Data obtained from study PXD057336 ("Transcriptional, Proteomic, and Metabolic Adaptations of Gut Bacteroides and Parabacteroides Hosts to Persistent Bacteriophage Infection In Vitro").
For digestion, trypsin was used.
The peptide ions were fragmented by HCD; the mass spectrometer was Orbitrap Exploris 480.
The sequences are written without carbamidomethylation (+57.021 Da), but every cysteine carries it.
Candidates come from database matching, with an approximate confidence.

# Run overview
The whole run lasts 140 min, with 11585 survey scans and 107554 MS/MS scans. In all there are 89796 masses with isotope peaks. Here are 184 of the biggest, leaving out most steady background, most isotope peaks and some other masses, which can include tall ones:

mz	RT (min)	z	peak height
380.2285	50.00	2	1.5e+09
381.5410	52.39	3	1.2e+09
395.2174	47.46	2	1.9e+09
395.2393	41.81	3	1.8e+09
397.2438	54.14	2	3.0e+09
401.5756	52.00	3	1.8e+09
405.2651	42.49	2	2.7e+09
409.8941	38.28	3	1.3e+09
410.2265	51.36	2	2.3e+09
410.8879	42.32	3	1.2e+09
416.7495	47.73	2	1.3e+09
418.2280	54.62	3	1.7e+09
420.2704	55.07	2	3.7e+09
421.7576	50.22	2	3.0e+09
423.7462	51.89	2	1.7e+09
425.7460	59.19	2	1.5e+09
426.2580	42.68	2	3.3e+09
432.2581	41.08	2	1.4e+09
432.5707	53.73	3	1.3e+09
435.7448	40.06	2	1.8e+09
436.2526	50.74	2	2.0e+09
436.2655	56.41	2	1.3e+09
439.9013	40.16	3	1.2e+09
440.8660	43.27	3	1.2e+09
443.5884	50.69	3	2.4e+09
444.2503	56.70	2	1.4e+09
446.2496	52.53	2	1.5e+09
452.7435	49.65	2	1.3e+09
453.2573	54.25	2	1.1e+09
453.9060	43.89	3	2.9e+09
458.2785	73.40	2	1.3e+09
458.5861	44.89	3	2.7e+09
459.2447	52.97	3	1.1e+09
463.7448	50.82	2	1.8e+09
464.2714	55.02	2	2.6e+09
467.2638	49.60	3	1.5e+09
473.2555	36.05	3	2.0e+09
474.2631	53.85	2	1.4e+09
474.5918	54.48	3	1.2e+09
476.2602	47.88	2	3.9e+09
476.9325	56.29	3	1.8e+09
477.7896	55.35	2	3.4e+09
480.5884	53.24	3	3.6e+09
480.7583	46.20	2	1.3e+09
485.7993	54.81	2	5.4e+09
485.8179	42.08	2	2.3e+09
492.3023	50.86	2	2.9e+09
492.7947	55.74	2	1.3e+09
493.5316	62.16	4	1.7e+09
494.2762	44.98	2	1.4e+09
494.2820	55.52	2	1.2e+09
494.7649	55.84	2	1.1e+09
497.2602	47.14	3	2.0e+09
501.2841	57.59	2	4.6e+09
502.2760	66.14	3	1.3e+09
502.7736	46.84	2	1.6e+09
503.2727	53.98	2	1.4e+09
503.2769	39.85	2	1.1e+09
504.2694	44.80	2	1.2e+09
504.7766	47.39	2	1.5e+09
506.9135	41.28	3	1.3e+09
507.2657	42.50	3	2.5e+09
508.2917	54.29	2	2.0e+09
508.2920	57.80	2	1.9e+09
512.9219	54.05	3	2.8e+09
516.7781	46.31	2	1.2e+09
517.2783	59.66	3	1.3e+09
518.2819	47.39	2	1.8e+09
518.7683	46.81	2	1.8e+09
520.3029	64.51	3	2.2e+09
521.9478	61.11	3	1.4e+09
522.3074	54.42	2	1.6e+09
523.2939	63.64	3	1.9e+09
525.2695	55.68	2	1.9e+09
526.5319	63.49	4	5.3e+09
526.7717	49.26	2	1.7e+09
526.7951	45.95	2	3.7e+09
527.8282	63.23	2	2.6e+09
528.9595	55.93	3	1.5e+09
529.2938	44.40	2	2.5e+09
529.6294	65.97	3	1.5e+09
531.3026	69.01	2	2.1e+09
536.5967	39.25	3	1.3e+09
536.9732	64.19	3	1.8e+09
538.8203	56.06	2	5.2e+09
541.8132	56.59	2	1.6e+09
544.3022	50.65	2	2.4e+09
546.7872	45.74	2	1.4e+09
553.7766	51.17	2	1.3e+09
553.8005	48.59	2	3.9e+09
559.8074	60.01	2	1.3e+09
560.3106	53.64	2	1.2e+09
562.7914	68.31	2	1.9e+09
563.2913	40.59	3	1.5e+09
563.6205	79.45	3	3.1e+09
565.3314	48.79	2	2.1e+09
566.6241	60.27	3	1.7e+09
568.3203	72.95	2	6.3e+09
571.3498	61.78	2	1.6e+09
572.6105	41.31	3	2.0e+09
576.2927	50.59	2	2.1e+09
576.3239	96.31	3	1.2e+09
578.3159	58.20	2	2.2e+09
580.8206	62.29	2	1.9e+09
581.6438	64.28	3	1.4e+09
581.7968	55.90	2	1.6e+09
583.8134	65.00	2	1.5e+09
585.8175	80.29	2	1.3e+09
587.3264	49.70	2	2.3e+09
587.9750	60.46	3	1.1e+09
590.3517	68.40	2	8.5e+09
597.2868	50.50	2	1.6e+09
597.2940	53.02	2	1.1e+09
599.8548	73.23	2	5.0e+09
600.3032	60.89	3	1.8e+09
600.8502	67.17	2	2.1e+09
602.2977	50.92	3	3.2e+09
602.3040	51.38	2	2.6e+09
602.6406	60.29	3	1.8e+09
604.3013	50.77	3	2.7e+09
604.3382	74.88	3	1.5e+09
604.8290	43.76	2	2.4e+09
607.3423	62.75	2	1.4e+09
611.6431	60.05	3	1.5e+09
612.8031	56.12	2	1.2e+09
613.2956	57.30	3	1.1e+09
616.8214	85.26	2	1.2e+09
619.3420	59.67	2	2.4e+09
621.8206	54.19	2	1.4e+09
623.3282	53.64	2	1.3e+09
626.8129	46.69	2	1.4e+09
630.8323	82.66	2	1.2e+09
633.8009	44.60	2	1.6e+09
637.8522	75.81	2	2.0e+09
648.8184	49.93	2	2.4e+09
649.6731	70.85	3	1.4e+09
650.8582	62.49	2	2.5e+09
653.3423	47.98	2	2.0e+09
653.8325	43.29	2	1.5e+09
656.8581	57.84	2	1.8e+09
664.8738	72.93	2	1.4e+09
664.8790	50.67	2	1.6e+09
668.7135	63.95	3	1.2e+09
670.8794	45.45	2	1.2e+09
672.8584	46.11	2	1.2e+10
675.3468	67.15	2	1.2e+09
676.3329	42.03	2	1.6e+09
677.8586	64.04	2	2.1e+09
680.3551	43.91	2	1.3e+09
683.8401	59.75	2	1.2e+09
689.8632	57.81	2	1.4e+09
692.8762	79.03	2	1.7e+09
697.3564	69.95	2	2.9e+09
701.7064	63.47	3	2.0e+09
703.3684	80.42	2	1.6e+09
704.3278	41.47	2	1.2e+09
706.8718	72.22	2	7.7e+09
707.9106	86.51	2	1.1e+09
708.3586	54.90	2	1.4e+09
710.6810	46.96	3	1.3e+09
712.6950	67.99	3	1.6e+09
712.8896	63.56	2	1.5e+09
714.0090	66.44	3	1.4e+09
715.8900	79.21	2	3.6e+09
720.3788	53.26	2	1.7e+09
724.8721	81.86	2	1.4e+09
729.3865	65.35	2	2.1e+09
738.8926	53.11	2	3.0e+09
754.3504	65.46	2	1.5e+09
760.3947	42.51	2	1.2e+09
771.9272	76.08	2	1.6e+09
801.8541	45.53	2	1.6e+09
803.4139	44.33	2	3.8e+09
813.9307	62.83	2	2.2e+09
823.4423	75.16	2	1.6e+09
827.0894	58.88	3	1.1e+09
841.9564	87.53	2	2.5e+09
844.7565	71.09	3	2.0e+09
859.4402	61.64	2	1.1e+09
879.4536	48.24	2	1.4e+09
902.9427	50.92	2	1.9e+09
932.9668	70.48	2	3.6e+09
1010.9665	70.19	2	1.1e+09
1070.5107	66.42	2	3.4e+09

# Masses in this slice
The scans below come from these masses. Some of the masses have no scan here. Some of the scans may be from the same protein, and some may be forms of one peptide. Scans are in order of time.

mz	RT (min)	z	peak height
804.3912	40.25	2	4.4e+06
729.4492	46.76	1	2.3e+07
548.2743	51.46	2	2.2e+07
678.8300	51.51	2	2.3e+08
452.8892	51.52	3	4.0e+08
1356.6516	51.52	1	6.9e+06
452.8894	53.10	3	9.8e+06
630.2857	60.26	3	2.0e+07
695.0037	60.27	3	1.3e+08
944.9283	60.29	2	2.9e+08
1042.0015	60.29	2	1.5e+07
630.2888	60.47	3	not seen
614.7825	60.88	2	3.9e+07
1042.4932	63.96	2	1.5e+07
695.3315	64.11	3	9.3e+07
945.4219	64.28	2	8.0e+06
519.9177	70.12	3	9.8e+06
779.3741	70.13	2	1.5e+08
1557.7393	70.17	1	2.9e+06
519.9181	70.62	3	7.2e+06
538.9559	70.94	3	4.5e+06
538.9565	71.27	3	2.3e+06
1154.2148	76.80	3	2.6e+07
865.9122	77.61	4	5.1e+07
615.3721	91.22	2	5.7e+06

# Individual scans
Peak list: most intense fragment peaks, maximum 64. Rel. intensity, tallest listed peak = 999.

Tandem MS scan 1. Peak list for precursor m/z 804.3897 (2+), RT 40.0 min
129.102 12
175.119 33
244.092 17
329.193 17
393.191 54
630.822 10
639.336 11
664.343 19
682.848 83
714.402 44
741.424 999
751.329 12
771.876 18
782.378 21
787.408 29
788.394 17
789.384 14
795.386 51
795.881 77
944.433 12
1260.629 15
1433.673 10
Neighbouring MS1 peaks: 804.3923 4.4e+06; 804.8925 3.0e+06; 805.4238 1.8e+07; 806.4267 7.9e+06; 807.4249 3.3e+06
Potential peptides:
* NESPTTASRPFSASR 0.90
Protein: 3-oxoacyl-[acyl-carrier-protein] synthase 2 (fabF, A0A3E4KRX8, Bacteroides intestinalis)
Peak identities:
175.119: y1
664.343: y6
639.336: y12++
682.848: y13++
244.092: b2
944.433: b9
1433.673: b14
1260.629: y12-NH3
630.822: y12-NH3++
795.386: p-H2O++
795.881: p-NH3++

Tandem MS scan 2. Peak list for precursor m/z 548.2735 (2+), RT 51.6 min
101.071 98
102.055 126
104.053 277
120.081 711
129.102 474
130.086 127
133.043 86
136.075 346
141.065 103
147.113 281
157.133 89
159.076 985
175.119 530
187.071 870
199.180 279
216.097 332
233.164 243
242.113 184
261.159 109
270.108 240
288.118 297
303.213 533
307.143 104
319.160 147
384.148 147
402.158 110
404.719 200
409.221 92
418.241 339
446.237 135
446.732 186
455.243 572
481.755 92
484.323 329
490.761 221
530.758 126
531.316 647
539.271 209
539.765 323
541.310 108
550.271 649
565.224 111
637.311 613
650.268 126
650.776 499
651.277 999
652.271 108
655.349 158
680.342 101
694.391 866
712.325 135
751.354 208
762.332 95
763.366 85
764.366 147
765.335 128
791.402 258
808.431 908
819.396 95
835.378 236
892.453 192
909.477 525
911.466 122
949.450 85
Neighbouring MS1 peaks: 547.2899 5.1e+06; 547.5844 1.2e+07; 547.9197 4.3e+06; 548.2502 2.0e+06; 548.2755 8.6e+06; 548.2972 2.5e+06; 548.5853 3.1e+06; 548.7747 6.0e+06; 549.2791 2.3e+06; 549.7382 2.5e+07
Potential peptides:
* DATNYIDRK 0.99
Protein: 3-oxoacyl-[acyl-carrier-protein] synthase 2 (fabF, A0A3E4KRX8, Bacteroides intestinalis)
Peak identities:
147.113: y1
303.213: y2
418.241: y3
694.391: y5
808.431: y6
404.719: y6++
909.477: y7
455.243: y7++
490.761: y8++
187.071: b2
288.118: b3
402.158: b4
565.224: b5
129.102: y1-H2O
130.086: y1-NH3
791.402: y6-NH3
892.453: y7-NH3
446.237: y7-H2O++
446.732: y7-NH3++
481.755: y8-H2O++
270.108: b3-H2O
384.148: b4-H2O
159.076: a2
539.271: p-H2O++
539.765: p-NH3++
216.097: internal-TN
136.075: Y immonium

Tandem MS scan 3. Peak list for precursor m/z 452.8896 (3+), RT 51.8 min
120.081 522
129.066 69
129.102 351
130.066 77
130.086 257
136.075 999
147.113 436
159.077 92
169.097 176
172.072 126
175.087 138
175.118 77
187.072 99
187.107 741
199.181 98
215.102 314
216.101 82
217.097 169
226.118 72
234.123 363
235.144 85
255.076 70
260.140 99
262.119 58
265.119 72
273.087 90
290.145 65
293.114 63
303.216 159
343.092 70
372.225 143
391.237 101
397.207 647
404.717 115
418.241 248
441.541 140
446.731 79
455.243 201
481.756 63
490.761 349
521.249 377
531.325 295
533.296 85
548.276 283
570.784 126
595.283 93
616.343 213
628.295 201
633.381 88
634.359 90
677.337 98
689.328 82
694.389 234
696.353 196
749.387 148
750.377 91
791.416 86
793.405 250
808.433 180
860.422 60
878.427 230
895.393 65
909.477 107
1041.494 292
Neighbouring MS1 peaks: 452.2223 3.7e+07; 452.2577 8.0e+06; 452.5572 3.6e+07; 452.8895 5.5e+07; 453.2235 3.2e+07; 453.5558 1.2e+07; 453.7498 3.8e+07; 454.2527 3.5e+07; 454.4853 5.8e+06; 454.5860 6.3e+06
Compared with scan 2, this peptide measures about 261.11 Da heavier. The peaks in common include that scan's y2, y3, y5, y6, y6++, y7, y7++ and y8++.
Potential peptides:
* NFDATNYIDRK 0.99
Protein: 3-oxoacyl-[acyl-carrier-protein] synthase 2 (fabF, A0A3E4KRX8, Bacteroides intestinalis)
Peak identities:
147.113: y1
303.216: y2
418.241: y3
531.325: y4
694.389: y5
808.433: y6
404.717: y6++
909.477: y7
455.243: y7++
490.761: y8++
548.276: y9++
262.119: b2
129.102: y1-H2O
130.086: y1-NH3
446.731: y7-NH3++
481.756: y8-H2O++
234.123: a2
159.077: internal-DA-CO
187.072: internal-DA
120.081: F immonium
136.075: Y immonium
Probably co-isolated: VDVYEDKDMLK, charge 3, m/z 452.22; its peaks: b2 215.102, y3 391.237, y5 634.359, y6 749.387, y7 878.427, y8 1041.494

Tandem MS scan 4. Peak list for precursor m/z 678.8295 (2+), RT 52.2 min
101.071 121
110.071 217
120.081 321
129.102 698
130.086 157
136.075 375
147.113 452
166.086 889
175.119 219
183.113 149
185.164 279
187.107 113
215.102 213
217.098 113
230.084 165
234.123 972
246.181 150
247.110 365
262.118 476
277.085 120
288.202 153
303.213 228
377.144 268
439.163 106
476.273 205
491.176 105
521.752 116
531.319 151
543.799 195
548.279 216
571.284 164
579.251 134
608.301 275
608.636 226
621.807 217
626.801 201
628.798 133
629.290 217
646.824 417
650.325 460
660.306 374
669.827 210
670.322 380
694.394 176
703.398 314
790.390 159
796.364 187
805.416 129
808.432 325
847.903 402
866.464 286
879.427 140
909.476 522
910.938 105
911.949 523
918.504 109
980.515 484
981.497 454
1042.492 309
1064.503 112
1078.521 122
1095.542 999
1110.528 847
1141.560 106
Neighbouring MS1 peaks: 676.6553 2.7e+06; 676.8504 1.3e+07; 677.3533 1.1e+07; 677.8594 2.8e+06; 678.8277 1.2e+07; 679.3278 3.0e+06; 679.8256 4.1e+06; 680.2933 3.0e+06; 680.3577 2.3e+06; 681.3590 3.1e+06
Same neutral mass as scan 3, in a different charge state and at about the same time. Shared peaks include scan 3's b2, y1, y2, y4, y5, y6, y7 and y9++.
Potential peptides:
* NFDATNYIDRK 0.99
Protein: 3-oxoacyl-[acyl-carrier-protein] synthase 2 (fabF, A0A3E4KRX8, Bacteroides intestinalis)
Peak identities:
147.113: y1
303.213: y2
531.319: y4
694.394: y5
808.432: y6
909.476: y7
980.515: y8
1095.542: y9
548.279: y9++
621.807: y10++
262.118: b2
377.144: b3
129.102: y1-H2O
130.086: y1-NH3
1078.521: y9-NH3
234.123: a2
669.827: p-H2O++
670.322: p-NH3++
120.081: F immonium
136.075: Y immonium

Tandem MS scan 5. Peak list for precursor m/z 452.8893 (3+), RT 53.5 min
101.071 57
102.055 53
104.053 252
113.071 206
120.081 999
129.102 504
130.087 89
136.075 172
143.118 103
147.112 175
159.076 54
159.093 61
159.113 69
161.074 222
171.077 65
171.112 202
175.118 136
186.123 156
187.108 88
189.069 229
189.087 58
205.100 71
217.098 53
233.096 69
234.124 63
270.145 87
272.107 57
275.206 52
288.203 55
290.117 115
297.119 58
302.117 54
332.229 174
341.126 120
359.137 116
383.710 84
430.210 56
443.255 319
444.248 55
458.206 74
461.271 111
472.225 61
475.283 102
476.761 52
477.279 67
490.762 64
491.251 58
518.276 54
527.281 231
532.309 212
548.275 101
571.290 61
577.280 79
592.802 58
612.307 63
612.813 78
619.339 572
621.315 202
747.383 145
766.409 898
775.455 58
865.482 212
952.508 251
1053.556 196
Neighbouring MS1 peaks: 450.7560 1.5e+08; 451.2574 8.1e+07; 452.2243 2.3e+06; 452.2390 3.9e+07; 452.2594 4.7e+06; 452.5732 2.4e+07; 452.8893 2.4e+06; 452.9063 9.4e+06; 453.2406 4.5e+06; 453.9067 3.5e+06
Same precursor as scan 3, but 2 min later. Recurring here: that scan's y1, y8++ and y9++.
Potential peptides:
* NFDATNYIDRK 0.90
Protein: 3-oxoacyl-[acyl-carrier-protein] synthase 2 (fabF, A0A3E4KRX8, Bacteroides intestinalis)
Peak identities:
147.112: y1
490.762: y8++
548.275: y9++
129.102: y1-H2O
130.087: y1-NH3
612.813: y10-H2O++
359.137: b3-H2O
234.124: a2
120.081: F immonium
136.075: Y immonium

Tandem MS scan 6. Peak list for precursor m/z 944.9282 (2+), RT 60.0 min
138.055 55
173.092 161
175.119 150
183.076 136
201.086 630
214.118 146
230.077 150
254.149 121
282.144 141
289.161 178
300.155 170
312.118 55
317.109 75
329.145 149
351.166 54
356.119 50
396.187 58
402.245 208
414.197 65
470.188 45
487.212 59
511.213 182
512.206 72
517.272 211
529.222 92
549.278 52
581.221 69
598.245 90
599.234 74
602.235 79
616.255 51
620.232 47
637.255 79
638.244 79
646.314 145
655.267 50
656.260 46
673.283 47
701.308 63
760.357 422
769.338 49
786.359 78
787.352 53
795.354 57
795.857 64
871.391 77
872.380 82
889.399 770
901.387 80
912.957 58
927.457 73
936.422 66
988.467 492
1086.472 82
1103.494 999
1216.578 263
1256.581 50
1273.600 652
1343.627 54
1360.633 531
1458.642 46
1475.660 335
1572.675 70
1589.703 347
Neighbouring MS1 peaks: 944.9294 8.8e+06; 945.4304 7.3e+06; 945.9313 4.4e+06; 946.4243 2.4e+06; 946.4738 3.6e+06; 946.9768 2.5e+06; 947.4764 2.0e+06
Potential peptides:
* EAVNDSGLDVENEDLNR 0.99
Protein: 3-oxoacyl-[acyl-carrier-protein] synthase 2 (fabF, A0A3E4KRX8, Bacteroides intestinalis)
Peak identities:
175.119: y1
289.161: y2
402.245: y3
517.272: y4
646.314: y5
760.357: y6
889.399: y7
988.467: y8
1103.494: y9
1216.578: y10
1273.600: y11
1360.633: y12
1475.660: y13
1589.703: y14
795.354: y14++
201.086: b2
300.155: b3
414.197: b4
529.222: b5
616.255: b6
673.283: b7
786.359: b8
901.387: b9
871.391: y7-H2O
872.380: y7-NH3
1086.472: y9-NH3
1256.581: y11-NH3
1458.642: y13-NH3
1572.675: y14-NH3
183.076: b2-H2O
282.144: b3-H2O
396.187: b4-H2O
511.213: b5-H2O
598.245: b6-H2O
599.234: b6-NH3
655.267: b7-H2O
769.338: b8-NH3
173.092: a2
936.422: p-NH3++
214.118: internal-VN
230.077: internal-ND
317.109: internal-NDS
329.145: internal-VND
795.857: y14++ iso1

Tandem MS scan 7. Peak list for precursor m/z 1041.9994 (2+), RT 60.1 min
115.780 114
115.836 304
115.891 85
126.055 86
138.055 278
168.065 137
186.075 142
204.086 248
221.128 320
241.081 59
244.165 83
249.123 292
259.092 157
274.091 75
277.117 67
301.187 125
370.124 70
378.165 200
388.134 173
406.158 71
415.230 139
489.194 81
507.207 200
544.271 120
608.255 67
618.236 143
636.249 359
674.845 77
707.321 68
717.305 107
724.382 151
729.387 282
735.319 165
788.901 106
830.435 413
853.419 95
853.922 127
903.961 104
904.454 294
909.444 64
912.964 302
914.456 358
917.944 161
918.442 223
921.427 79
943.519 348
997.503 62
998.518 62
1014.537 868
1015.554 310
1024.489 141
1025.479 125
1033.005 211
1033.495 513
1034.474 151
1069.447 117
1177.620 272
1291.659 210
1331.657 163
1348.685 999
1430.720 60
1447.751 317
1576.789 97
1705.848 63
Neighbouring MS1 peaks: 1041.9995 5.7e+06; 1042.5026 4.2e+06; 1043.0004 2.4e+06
Potential peptides:
* TFEEEVGNYALTGKENGPK 0.99
Protein: 3-oxoacyl-[acyl-carrier-protein] synthase 2 (fabF, A0A3E4KRX8, Bacteroides intestinalis)
Peak identities:
244.165: y2
301.187: y3
415.230: y4
544.271: y5
729.387: y7
830.435: y8
943.519: y9
1177.620: y11
1291.659: y12
1348.685: y13
674.845: y13++
1447.751: y14
724.382: y14++
1576.789: y15
788.901: y15++
1705.848: y16
853.419: y16++
917.944: y17++
249.123: b2
378.165: b3
507.207: b4
636.249: b5
735.319: b6
1069.447: b9
1331.657: y13-NH3
1430.720: y14-NH3
489.194: b4-H2O
618.236: b5-H2O
717.305: b6-H2O
221.128: a2
608.255: a5
707.321: a6
1033.495: p-NH3++
241.081: internal-EE-H2O
259.092: internal-EE
277.117: internal-FE
370.124: internal-EEE-H2O
388.134: internal-EEE
406.158: internal-FEE
853.922: y16++ iso1
918.442: y17++ iso1

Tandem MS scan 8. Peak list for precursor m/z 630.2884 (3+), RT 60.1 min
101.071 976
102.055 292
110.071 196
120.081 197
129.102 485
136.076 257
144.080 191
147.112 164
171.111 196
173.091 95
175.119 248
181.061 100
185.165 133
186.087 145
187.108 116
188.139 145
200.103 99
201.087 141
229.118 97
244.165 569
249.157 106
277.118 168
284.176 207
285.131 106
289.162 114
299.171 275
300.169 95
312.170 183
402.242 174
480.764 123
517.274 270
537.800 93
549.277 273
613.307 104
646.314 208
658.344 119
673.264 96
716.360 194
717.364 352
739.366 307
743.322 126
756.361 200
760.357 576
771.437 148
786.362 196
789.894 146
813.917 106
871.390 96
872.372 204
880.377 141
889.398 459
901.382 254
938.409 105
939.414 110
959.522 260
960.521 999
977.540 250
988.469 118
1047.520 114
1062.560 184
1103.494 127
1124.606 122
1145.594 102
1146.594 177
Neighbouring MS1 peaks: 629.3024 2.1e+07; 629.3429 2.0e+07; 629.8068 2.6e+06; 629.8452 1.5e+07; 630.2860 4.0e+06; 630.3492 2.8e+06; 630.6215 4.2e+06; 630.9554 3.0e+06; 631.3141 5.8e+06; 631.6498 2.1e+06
The same neutral mass as scan 6, in a different charge state and at about the same time. Recurring here: scan 6's y2, y3, y4, y5, y6, y7, y8 and y9.
Potential peptides:
* EAVNDSGLDVENEDLNR 0.99
Protein: 3-oxoacyl-[acyl-carrier-protein] synthase 2 (fabF, A0A3E4KRX8, Bacteroides intestinalis)
Peak identities:
175.119: y1
289.162: y2
402.242: y3
517.274: y4
646.314: y5
760.357: y6
889.398: y7
988.469: y8
1103.494: y9
201.087: b2
786.362: b8
901.382: b9
871.390: y7-H2O
872.372: y7-NH3
102.055: a1
173.091: a2

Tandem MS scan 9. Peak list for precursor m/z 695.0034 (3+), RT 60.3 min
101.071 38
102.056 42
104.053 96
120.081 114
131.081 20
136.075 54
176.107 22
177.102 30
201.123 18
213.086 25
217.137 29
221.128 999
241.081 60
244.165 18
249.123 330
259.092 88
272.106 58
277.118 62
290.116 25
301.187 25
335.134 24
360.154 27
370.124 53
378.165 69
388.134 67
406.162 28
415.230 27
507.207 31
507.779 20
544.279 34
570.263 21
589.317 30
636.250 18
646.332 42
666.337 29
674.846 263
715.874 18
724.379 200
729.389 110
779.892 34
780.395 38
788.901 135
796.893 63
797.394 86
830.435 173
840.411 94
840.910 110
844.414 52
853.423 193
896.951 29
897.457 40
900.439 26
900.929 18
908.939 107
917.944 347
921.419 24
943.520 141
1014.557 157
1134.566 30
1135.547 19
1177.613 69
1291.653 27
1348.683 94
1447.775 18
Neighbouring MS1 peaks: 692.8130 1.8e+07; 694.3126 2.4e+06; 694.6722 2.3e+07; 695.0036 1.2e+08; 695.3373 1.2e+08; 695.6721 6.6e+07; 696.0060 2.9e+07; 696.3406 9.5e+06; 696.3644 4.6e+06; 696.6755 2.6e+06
Same neutral mass as scan 7, at another charge and at about the same time. Shared peaks include that scan's y11, y12, y13, y13++, y14++, y15++, y16++ and y17++.
Potential peptides:
* TFEEEVGNYALTGKENGPK 0.99
Protein: 3-oxoacyl-[acyl-carrier-protein] synthase 2 (fabF, A0A3E4KRX8, Bacteroides intestinalis)
Peak identities:
244.165: y2
301.187: y3
415.230: y4
729.389: y7
830.435: y8
943.520: y9
1014.557: y10
507.779: y10++
1177.613: y11
589.317: y11++
1291.653: y12
646.332: y12++
1348.683: y13
674.846: y13++
724.379: y14++
788.901: y15++
853.423: y16++
917.944: y17++
249.123: b2
378.165: b3
507.207: b4
636.250: b5
666.337: y13-NH3++
779.892: y15-H2O++
780.395: y15-NH3++
844.414: y16-H2O++
908.939: y17-H2O++
360.154: b3-H2O
221.128: a2
241.081: internal-EE-H2O
259.092: internal-EE
277.118: internal-FE
335.134: internal-GNY
370.124: internal-EEE-H2O
388.134: internal-EEE
406.162: internal-FEE
102.056: E immonium
120.081: F immonium
136.075: Y immonium

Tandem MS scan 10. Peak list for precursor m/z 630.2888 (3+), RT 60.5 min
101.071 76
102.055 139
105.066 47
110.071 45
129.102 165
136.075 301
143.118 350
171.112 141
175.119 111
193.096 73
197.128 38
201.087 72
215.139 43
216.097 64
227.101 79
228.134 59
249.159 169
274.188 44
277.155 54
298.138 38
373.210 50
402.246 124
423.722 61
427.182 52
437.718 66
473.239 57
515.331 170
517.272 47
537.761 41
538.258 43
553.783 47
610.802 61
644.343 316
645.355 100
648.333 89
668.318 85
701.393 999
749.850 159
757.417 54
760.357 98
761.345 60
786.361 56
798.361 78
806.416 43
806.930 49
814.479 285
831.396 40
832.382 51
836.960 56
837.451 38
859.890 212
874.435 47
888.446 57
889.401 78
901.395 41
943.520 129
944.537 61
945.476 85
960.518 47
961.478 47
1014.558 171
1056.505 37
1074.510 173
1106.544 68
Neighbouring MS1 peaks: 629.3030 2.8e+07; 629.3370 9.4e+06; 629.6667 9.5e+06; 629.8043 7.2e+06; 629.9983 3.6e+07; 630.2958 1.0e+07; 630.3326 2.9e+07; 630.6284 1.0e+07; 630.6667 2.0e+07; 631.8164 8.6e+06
Same precursor as scan 8 and at about the same time. The peaks in common include that scan's b2, b8, b9, y1, y3, y4, y6 and y7.
Potential peptides:
* EAVNDSGLDVENEDLNR 0.90
Protein: 3-oxoacyl-[acyl-carrier-protein] synthase 2 (fabF, A0A3E4KRX8, Bacteroides intestinalis)
Peak identities:
175.119: y1
402.246: y3
517.272: y4
760.357: y6
889.401: y7
201.087: b2
786.361: b8
901.395: b9
102.055: a1
Probably co-isolated: IYKENPEAEIGEIQVR, charge 3, m/z 630.00; its peaks: y2 274.188, b2 277.155, y4 515.331, b5 648.333, y6 701.393, y7 814.479, b7 874.435, y8 943.520, y9 1014.558, b9 1074.510

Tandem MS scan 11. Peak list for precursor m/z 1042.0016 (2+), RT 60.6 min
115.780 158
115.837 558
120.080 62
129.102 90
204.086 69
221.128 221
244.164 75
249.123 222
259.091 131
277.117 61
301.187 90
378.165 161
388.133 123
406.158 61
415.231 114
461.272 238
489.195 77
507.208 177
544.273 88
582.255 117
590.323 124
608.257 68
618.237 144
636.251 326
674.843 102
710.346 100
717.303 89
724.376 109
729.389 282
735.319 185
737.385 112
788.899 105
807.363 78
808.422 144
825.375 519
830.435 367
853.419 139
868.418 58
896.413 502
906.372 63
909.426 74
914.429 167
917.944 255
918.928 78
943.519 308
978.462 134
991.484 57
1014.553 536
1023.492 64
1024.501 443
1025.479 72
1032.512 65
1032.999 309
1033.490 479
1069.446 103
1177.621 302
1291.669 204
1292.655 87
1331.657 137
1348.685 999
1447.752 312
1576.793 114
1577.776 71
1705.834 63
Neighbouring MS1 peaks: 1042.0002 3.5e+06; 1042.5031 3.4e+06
The same neutral mass as scan 9, in a different charge state and at about the same time. The peaks in common include scan 9's y11, y12, y13, y13++, y14++, y15++, y16++ and y17++.
Potential peptides:
* TFEEEVGNYALTGKENGPK 0.99
Protein: 3-oxoacyl-[acyl-carrier-protein] synthase 2 (fabF, A0A3E4KRX8, Bacteroides intestinalis)
Peak identities:
244.164: y2
301.187: y3
415.231: y4
544.273: y5
729.389: y7
830.435: y8
943.519: y9
1014.553: y10
1177.621: y11
1291.669: y12
1348.685: y13
674.843: y13++
1447.752: y14
724.376: y14++
1576.793: y15
788.899: y15++
1705.834: y16
853.419: y16++
917.944: y17++
991.484: y18++
249.123: b2
378.165: b3
507.208: b4
636.251: b5
735.319: b6
1069.446: b9
129.102: y1-H2O
1331.657: y13-NH3
909.426: y17-NH3++
489.195: b4-H2O
618.237: b5-H2O
717.303: b6-H2O
221.128: a2
608.257: a5
1032.999: p-H2O++
1033.490: p-NH3++
259.091: internal-EE
277.117: internal-FE
388.133: internal-EEE
406.158: internal-FEE
120.080: F immonium

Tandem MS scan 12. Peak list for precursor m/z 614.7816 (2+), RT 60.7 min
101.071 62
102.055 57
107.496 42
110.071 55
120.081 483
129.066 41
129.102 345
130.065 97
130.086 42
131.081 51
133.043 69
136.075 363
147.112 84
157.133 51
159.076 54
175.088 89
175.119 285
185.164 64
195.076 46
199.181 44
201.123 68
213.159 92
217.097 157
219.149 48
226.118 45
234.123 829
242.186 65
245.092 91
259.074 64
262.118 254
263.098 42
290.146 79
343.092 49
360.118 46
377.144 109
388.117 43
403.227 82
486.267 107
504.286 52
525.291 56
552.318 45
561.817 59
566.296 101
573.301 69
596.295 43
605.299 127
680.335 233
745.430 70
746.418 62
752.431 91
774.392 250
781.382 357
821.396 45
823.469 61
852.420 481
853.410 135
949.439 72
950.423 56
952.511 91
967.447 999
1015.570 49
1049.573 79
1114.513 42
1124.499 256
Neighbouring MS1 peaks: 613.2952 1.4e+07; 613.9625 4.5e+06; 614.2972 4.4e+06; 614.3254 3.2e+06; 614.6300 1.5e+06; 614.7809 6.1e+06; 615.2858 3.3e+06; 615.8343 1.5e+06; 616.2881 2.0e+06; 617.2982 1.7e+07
Relative to scan 4, the neutral mass is about 128.10 Da lighter. Recurring here: scan 4's b2 and b3. Shifted by that mass: that scan's y2 to 175.119 (y1 here), y4 to 403.227 (y3 here), y5 to 566.296 (y4 here), y6 to 680.335 (y5 here), y7 to 781.382 (y6 here).
Potential peptides:
* NFDATNYIDR 0.99
Protein: 3-oxoacyl-[acyl-carrier-protein] synthase 2 (fabF, A0A3E4KRX8, Bacteroides intestinalis)
Peak identities:
175.119: y1
290.146: y2
403.227: y3
566.296: y4
680.335: y5
781.382: y6
852.420: y7
967.447: y8
1114.513: y9
262.118: b2
377.144: b3
949.439: y8-H2O
950.423: y8-NH3
245.092: b2-NH3
360.118: b3-NH3
234.123: a2
120.081: F immonium
136.075: Y immonium

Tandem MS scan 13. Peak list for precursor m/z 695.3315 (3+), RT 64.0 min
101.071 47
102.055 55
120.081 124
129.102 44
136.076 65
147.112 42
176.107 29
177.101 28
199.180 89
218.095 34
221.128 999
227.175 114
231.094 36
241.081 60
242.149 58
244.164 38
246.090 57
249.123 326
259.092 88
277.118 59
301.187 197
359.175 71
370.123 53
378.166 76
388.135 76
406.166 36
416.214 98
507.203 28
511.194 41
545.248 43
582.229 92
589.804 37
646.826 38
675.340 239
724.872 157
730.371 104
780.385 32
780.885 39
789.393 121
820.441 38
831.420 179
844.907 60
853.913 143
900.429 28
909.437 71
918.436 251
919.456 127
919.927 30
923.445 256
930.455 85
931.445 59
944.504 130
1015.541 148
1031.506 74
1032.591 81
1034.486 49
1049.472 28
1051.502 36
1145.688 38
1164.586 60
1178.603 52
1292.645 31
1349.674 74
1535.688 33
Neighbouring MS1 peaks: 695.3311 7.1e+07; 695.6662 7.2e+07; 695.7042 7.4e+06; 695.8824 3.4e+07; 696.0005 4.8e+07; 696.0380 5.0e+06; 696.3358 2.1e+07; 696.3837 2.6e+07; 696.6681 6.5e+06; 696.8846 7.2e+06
Compared with scan 11, this peptide measures about 0.98 Da heavier. Recurring here: that scan's b2, b3, b4, y2 and y3. Moved by the same mass: that scan's y4 to 416.214, y7 to 730.371, y8 to 831.420, y9 to 944.504, y10 to 1015.541.
Potential peptides:
* TFEEEVGNYALTGKEN(deam)GPK 0.98
Protein: 3-oxoacyl-[acyl-carrier-protein] synthase 2 (fabF, A0A3E4KRX8, Bacteroides intestinalis)
Peak identities:
147.112: y1
244.164: y2
301.187: y3
416.214: y4
730.371: y7
831.420: y8
944.504: y9
1015.541: y10
1178.603: y11
589.804: y11++
1292.645: y12
646.826: y12++
1349.674: y13
675.340: y13++
724.872: y14++
789.393: y15++
853.913: y16++
918.436: y17++
249.123: b2
378.166: b3
507.203: b4
129.102: y1-H2O
780.385: y15-H2O++
780.885: y15-NH3++
844.907: y16-H2O++
909.437: y17-H2O++
221.128: a2
241.081: internal-EE-H2O
259.092: internal-EE
277.118: internal-FE
370.123: internal-EEE-H2O
388.135: internal-EEE
102.055: E immonium
120.081: F immonium
136.076: Y immonium

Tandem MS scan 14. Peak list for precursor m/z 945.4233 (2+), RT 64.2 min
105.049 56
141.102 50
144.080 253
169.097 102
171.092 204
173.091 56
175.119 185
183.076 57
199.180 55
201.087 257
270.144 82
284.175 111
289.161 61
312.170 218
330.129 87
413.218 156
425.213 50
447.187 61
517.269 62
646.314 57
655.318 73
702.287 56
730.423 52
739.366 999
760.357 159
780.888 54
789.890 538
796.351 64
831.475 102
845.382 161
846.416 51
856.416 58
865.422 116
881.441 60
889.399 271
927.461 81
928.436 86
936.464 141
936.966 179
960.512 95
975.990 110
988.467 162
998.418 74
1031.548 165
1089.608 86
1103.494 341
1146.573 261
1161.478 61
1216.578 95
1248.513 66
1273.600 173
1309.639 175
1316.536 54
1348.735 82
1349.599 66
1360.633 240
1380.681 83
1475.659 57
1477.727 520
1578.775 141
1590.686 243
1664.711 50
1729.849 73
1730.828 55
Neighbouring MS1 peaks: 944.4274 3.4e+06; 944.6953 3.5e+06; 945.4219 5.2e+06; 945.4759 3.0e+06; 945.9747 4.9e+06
Compared with scan 10, the neutral mass is about 0.99 Da heavier. Recurring here: scan 10's b2, y1, y4, y6 and y7.
Potential peptides:
* EAVN(deam)DSGLDVENEDLNR 0.98
Protein: 3-oxoacyl-[acyl-carrier-protein] synthase 2 (fabF, A0A3E4KRX8, Bacteroides intestinalis)
Peak identities:
175.119: y1
289.161: y2
517.269: y4
646.314: y5
760.357: y6
889.399: y7
988.467: y8
1103.494: y9
1216.578: y10
1273.600: y11
1360.633: y12
1475.659: y13
1590.686: y14
845.382: y15++
201.087: b2
183.076: b2-H2O
173.091: a2
330.129: internal-VN(deam)D

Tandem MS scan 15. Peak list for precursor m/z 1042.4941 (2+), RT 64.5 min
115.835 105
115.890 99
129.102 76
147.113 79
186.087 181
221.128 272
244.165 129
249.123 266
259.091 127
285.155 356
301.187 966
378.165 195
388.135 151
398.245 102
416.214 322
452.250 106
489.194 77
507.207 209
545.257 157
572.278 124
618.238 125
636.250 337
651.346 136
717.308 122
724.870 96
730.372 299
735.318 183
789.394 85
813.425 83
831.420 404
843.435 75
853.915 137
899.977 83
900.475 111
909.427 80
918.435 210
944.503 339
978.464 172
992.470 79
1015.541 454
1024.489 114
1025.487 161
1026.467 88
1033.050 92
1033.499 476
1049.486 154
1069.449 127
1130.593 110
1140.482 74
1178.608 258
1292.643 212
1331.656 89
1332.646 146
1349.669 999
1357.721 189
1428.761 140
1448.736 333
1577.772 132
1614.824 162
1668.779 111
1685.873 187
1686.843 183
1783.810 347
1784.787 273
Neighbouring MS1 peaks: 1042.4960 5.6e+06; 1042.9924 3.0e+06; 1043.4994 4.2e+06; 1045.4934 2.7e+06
The same neutral mass as scan 13, in a different charge state. The peaks in common include that scan's y10, y11, y12, y13, y14++, y15++, y16++ and y17++.
Potential peptides:
* TFEEEVGNYALTGKEN(deam)GPK 0.99
Protein: 3-oxoacyl-[acyl-carrier-protein] synthase 2 (fabF, A0A3E4KRX8, Bacteroides intestinalis)
Peak identities:
147.113: y1
244.165: y2
301.187: y3
416.214: y4
545.257: y5
730.372: y7
831.420: y8
944.503: y9
1015.541: y10
1178.608: y11
1292.643: y12
1349.669: y13
1448.736: y14
724.870: y14++
1577.772: y15
789.394: y15++
853.915: y16++
918.435: y17++
249.123: b2
378.165: b3
507.207: b4
636.250: b5
735.318: b6
1069.449: b9
1140.482: b10
1668.779: b15
1783.810: b16
129.102: y1-H2O
1331.656: y13-H2O
1332.646: y13-NH3
909.427: y17-H2O++
489.194: b4-H2O
618.238: b5-H2O
717.308: b6-H2O
221.128: a2
259.091: internal-EE
388.135: internal-EEE

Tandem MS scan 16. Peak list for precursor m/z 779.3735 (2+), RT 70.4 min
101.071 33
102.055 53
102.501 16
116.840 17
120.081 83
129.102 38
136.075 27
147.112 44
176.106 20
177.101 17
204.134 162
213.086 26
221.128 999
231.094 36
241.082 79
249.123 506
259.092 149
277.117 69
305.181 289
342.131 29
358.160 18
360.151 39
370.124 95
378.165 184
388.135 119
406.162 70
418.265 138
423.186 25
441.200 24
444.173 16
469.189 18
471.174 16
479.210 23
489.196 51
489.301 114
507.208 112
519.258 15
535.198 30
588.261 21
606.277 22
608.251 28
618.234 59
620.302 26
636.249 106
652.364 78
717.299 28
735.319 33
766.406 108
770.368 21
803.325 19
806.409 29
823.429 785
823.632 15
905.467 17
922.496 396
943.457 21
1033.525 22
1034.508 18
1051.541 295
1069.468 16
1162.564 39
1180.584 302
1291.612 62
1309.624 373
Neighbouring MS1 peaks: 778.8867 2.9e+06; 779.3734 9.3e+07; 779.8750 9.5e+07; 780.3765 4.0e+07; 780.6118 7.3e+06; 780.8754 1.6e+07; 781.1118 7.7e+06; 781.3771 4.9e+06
Relative to scan 7, this peptide measures about 525.25 Da lighter. The peaks in common include that scan's b2, b3, b4, b5 and b6. Moved by the same mass: scan 7's y7 to 204.134 (y2 here), y8 to 305.181 (y3 here), y9 to 418.265 (y4 here), y11 to 652.364 (y6 here), y12 to 766.406 (y7 here).
Potential peptides:
* TFEEEVGNYALTGK 0.99
Protein: 3-oxoacyl-[acyl-carrier-protein] synthase 2 (fabF, A0A3E4KRX8, Bacteroides intestinalis)
Peak identities:
147.112: y1
204.134: y2
305.181: y3
418.265: y4
489.301: y5
652.364: y6
766.406: y7
823.429: y8
922.496: y9
1051.541: y10
1180.584: y11
1309.624: y12
249.123: b2
378.165: b3
507.208: b4
636.249: b5
735.319: b6
129.102: y1-H2O
806.409: y8-NH3
905.467: y9-NH3
1033.525: y10-H2O
1034.508: y10-NH3
1162.564: y11-H2O
1291.612: y12-H2O
360.151: b3-H2O
489.196: b4-H2O
618.234: b5-H2O
221.128: a2
479.210: a4
608.251: a5
770.368: p-H2O++
241.082: internal-EE-H2O
259.092: internal-EE
277.117: internal-FE
358.160: internal-EEV
370.124: internal-EEE-H2O
388.135: internal-EEE
406.162: internal-FEE
535.198: internal-FEEE
102.055: E immonium
120.081: F immonium
136.075: Y immonium

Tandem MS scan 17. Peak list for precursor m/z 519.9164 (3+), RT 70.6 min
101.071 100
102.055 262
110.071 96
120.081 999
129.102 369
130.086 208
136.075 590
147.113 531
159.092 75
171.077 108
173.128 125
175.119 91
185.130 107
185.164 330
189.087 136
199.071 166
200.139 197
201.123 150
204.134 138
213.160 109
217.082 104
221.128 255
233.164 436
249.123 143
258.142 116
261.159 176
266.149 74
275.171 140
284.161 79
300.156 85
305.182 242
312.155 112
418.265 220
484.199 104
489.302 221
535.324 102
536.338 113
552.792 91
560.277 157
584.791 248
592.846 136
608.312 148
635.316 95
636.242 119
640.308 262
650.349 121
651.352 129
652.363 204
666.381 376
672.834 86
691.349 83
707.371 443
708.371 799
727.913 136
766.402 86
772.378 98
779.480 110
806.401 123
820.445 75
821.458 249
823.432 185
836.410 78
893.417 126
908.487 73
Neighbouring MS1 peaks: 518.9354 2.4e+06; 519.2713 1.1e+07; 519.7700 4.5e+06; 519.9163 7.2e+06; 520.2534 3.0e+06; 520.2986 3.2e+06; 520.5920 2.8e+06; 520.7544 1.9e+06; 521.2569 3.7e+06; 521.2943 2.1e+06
The same neutral mass as scan 16, in a different charge state and at about the same time. The peaks in common include that scan's y1, y2, y3, y4, y5, y6, y7 and y8.
Potential peptides:
* TFEEEVGNYALTGK 0.99
Protein: 3-oxoacyl-[acyl-carrier-protein] synthase 2 (fabF, A0A3E4KRX8, Bacteroides intestinalis)
Peak identities:
147.113: y1
204.134: y2
305.182: y3
418.265: y4
489.302: y5
652.363: y6
766.402: y7
823.432: y8
249.123: b2
129.102: y1-H2O
130.086: y1-NH3
201.123: y4-NH3++
806.401: y8-NH3
221.128: a2
102.055: E immonium
120.081: F immonium
136.075: Y immonium

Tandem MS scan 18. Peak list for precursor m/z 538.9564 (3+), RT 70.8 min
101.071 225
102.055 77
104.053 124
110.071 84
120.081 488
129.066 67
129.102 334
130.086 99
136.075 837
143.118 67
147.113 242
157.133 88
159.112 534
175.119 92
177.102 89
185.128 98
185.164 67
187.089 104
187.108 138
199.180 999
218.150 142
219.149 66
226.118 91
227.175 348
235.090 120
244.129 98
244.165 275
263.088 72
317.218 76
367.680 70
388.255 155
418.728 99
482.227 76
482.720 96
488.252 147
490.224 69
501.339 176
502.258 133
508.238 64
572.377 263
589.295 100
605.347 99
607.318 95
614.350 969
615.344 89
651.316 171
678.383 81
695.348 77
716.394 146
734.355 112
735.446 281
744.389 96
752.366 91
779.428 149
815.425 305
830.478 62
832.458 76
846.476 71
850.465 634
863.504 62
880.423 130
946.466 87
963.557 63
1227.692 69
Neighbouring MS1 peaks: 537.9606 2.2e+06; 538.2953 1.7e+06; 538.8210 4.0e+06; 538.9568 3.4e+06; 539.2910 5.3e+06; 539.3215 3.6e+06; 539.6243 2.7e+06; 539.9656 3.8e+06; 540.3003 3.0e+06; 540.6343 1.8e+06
Potential peptides:
* KMDLYTQYAIAVAK 0.98
Protein: 3-oxoacyl-[acyl-carrier-protein] synthase 2 (fabF, A0A3E4KRX8, Bacteroides intestinalis)
Peak identities:
147.113: y1
218.150: y2
317.218: y3
159.112: y3++
388.255: y4
501.339: y5
572.377: y6
735.446: y7
863.504: y8
488.252: b4
651.316: b5
752.366: b6
880.423: b7
129.102: y1-H2O
130.086: y1-NH3
846.476: y8-NH3
734.355: b6-H2O
367.680: b6-H2O++
101.071: Q immonium
104.053: M immonium
136.075: Y immonium

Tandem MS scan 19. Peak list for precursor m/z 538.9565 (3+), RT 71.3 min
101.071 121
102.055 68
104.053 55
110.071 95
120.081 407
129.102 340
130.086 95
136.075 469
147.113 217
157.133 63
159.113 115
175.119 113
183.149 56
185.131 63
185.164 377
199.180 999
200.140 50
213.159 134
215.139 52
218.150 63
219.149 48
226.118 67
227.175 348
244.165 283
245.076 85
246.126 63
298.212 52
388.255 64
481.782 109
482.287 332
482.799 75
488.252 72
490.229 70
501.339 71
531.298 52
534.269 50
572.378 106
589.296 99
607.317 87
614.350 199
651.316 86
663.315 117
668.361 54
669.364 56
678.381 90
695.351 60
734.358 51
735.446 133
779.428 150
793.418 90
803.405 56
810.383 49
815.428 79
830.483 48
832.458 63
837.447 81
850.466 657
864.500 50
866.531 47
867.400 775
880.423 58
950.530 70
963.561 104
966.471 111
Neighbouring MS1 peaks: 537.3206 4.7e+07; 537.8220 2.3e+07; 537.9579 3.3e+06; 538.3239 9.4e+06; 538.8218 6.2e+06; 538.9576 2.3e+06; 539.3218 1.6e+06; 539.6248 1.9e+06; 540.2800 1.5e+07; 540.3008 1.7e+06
Same precursor as scan 18 and at about the same time. Recurring here: scan 18's b7, y1, y2, y3++, y4, y5, y6 and y7.
Potential peptides:
* KMDLYTQYAIAVAK 0.99
Protein: 3-oxoacyl-[acyl-carrier-protein] synthase 2 (fabF, A0A3E4KRX8, Bacteroides intestinalis)
Peak identities:
147.113: y1
218.150: y2
159.113: y3++
388.255: y4
501.339: y5
572.378: y6
735.446: y7
488.252: b4
651.316: b5
880.423: b7
129.102: y1-H2O
130.086: y1-NH3
200.140: y2-H2O
669.364: y12-H2O++
734.358: b6-H2O
101.071: Q immonium
104.053: M immonium
136.075: Y immonium
Probably co-isolated: LIATATYVPK, charge 2, m/z 538.82; its peaks: b2 227.175, y2 244.165, b3 298.212, y6 678.381, y7 779.428, y8 850.466

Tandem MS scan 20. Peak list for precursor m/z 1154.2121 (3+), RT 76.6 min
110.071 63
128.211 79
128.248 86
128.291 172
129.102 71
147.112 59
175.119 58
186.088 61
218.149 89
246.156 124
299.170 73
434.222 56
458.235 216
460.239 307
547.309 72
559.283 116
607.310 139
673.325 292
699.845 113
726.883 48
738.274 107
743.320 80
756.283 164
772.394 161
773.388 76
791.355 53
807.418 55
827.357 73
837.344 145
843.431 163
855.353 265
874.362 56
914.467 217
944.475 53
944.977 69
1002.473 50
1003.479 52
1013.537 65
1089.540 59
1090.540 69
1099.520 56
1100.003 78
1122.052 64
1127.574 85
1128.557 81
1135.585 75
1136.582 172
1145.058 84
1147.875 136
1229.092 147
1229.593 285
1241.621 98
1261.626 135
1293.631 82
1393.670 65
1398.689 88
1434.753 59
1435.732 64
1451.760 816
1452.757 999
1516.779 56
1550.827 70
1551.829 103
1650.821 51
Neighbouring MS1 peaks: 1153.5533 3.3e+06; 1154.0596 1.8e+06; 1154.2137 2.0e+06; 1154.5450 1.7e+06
Potential peptides:
* NALEDAEM(ox)DPKEVDYINVHGTSTPVGDISEAK 0.90
Protein: a variant or close relative of 3-oxoacyl-[acyl-carrier-protein] synthase 2 (fabF, A0A3E4KRX8, Bacteroides intestinalis)
Peak identities:
147.112: y1
218.149: y2
434.222: y4
547.309: y5
1261.626: y13
1398.689: y14
699.845: y14++
944.475: y18++
186.088: b2
299.170: b3
743.320: b7
129.102: y1-H2O
110.071: H immonium
944.977: y18++ iso1
Probably co-isolated: VDSYGSM(ox)VPINNVAAVNTPDAR, charge 2, m/z 1153.56; its peaks: y1 175.119, y2 246.156, y4 458.235, y5 559.283, y6 673.325, b7 756.283, y7 772.394, y8 843.431, b8 855.353, y9 914.467, y10 1013.537, y11 1127.574, y12 1241.621, y14 1451.760, y15 1550.827

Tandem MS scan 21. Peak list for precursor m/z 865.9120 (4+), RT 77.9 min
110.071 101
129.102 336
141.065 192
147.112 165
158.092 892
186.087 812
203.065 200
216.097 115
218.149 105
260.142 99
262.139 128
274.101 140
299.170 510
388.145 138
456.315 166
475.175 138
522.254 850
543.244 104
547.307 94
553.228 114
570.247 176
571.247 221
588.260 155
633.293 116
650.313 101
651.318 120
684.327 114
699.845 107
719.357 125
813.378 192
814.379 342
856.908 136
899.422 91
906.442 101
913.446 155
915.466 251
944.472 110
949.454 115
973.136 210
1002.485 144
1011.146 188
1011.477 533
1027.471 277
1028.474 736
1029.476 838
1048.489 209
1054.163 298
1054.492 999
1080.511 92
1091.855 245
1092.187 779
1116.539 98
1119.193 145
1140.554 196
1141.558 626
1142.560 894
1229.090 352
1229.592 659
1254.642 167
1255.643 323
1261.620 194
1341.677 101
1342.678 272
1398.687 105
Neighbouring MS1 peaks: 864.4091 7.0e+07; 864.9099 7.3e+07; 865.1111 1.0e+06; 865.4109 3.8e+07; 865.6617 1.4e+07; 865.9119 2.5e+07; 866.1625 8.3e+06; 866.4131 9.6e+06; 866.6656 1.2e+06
The same neutral mass as scan 20, at another charge. The peaks in common include scan 20's b3, y1, y2, y5, y13, y14, y14++ and y18++.
Potential peptides:
* NALEDAEM(ox)DPKEVDYINVHGTSTPVGDISEAK 0.90
Protein: a variant or close relative of 3-oxoacyl-[acyl-carrier-protein] synthase 2 (fabF, A0A3E4KRX8, Bacteroides intestinalis)
Peak identities:
147.112: y1
218.149: y2
547.307: y5
719.357: y7
1261.620: y13
1398.687: y14
699.845: y14++
944.472: y18++
186.087: b2
299.170: b3
543.244: b5
129.102: y1-H2O
158.092: a2
110.071: H immonium
Probably co-isolated: SDANSLIDVYQPYDK, charge 2, m/z 864.41; its peaks: b2 203.065, y2 262.139, b3 274.101, b4 388.145, b5 475.175, y4 522.254, b6 588.260, y5 650.313, y6 813.378, y8 1027.471, y9 1140.554

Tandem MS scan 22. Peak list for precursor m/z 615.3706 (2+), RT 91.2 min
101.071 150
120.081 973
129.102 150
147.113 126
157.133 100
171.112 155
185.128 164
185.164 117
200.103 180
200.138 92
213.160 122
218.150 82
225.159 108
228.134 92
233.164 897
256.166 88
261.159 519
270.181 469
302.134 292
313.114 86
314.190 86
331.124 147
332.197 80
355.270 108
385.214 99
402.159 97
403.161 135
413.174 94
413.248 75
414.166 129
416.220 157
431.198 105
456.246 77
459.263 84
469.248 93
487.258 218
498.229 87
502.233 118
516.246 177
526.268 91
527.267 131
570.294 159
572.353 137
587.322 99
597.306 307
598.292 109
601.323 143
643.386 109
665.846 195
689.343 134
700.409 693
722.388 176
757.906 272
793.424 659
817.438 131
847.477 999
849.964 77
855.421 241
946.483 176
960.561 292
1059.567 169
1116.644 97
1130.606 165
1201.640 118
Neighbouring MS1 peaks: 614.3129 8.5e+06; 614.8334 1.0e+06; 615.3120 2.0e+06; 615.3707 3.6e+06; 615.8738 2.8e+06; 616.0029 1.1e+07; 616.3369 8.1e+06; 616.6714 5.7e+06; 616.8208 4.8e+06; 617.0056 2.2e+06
Potential peptides:
* IGVIFGAGIGGIR 0.99
Protein: 3-oxoacyl-[acyl-carrier-protein] synthase 2 (fabF, A0A3E4KRX8, Bacteroides intestinalis)
Peak identities:
572.353: y6
643.386: y7
700.409: y8
847.477: y9
960.561: y10
1116.644: y12
171.112: b2
270.181: b3
228.134: internal-GIG
120.081: F immonium

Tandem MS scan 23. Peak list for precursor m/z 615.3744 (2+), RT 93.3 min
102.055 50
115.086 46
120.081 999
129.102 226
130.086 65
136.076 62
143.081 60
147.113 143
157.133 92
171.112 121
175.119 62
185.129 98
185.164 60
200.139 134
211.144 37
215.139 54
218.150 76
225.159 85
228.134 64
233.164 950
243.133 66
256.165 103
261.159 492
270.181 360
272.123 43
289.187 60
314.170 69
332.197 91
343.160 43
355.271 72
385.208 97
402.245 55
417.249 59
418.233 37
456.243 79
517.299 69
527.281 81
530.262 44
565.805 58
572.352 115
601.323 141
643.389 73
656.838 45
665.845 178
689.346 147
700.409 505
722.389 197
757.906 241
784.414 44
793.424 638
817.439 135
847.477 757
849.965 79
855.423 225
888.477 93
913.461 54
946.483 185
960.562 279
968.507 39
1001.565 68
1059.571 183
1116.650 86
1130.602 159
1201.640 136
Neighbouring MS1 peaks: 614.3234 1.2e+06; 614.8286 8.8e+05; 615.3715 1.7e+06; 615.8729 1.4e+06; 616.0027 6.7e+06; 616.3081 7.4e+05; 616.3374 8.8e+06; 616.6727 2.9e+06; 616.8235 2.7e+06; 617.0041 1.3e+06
Same precursor as scan 22, but 2 min later. The peaks in common include scan 22's b2, b3, y6, y7, y8, y9, y10 and y12.
Potential peptides:
* IGVIFGAGIGGIR 0.99
Protein: 3-oxoacyl-[acyl-carrier-protein] synthase 2 (fabF, A0A3E4KRX8, Bacteroides intestinalis)
Peak identities:
175.119: y1
402.245: y4
572.352: y6
643.389: y7
700.409: y8
847.477: y9
960.562: y10
1116.650: y12
171.112: b2
270.181: b3
228.134: internal-GIG
417.249: internal-GVIF
120.081: F immonium

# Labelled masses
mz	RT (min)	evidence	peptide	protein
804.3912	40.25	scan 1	NESPTTASRPFSASR	fabF
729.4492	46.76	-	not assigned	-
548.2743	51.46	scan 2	DATNYIDRK	fabF
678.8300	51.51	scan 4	NFDATNYIDRK	fabF
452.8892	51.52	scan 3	NFDATNYIDRK	fabF
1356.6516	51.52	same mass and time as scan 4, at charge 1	NFDATNYIDRK	fabF
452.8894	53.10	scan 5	NFDATNYIDRK	fabF
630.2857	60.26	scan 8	EAVNDSGLDVENEDLNR	fabF
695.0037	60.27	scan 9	TFEEEVGNYALTGKENGPK	fabF
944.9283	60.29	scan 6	EAVNDSGLDVENEDLNR	fabF
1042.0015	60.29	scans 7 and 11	TFEEEVGNYALTGKENGPK	fabF
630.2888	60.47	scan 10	EAVNDSGLDVENEDLNR	fabF
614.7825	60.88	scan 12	NFDATNYIDR	fabF
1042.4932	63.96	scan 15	TFEEEVGNYALTGKEN(deam)GPK	fabF
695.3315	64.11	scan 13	TFEEEVGNYALTGKEN(deam)GPK	fabF
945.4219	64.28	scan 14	EAVN(deam)DSGLDVENEDLNR	fabF
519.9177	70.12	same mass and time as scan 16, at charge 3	TFEEEVGNYALTGK	fabF
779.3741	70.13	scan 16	TFEEEVGNYALTGK	fabF
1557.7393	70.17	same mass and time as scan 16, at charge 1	TFEEEVGNYALTGK	fabF
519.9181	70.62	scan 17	TFEEEVGNYALTGK	fabF
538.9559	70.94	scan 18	KMDLYTQYAIAVAK	fabF
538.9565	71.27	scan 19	KMDLYTQYAIAVAK	fabF
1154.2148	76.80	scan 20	NALEDAEM(ox)DPKEVDYINVHGTSTPVGDISEAK	a variant or close relative of fabF
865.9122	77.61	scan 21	NALEDAEM(ox)DPKEVDYINVHGTSTPVGDISEAK	a variant or close relative of fabF
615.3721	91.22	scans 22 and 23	IGVIFGAGIGGIR	fabF

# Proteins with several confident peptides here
- Scans 1, 2, 3, 4, 5, 6, 7, 8, 9, 10, 11, 12, 13, 14, 15, 16, 17, 18, 19, 20, 21, 22 and 23: 10 peptides of 3-oxoacyl-[acyl-carrier-protein] synthase 2 (fabF, A0A3E4KRX8, Bacteroides intestinalis) or of its close relatives.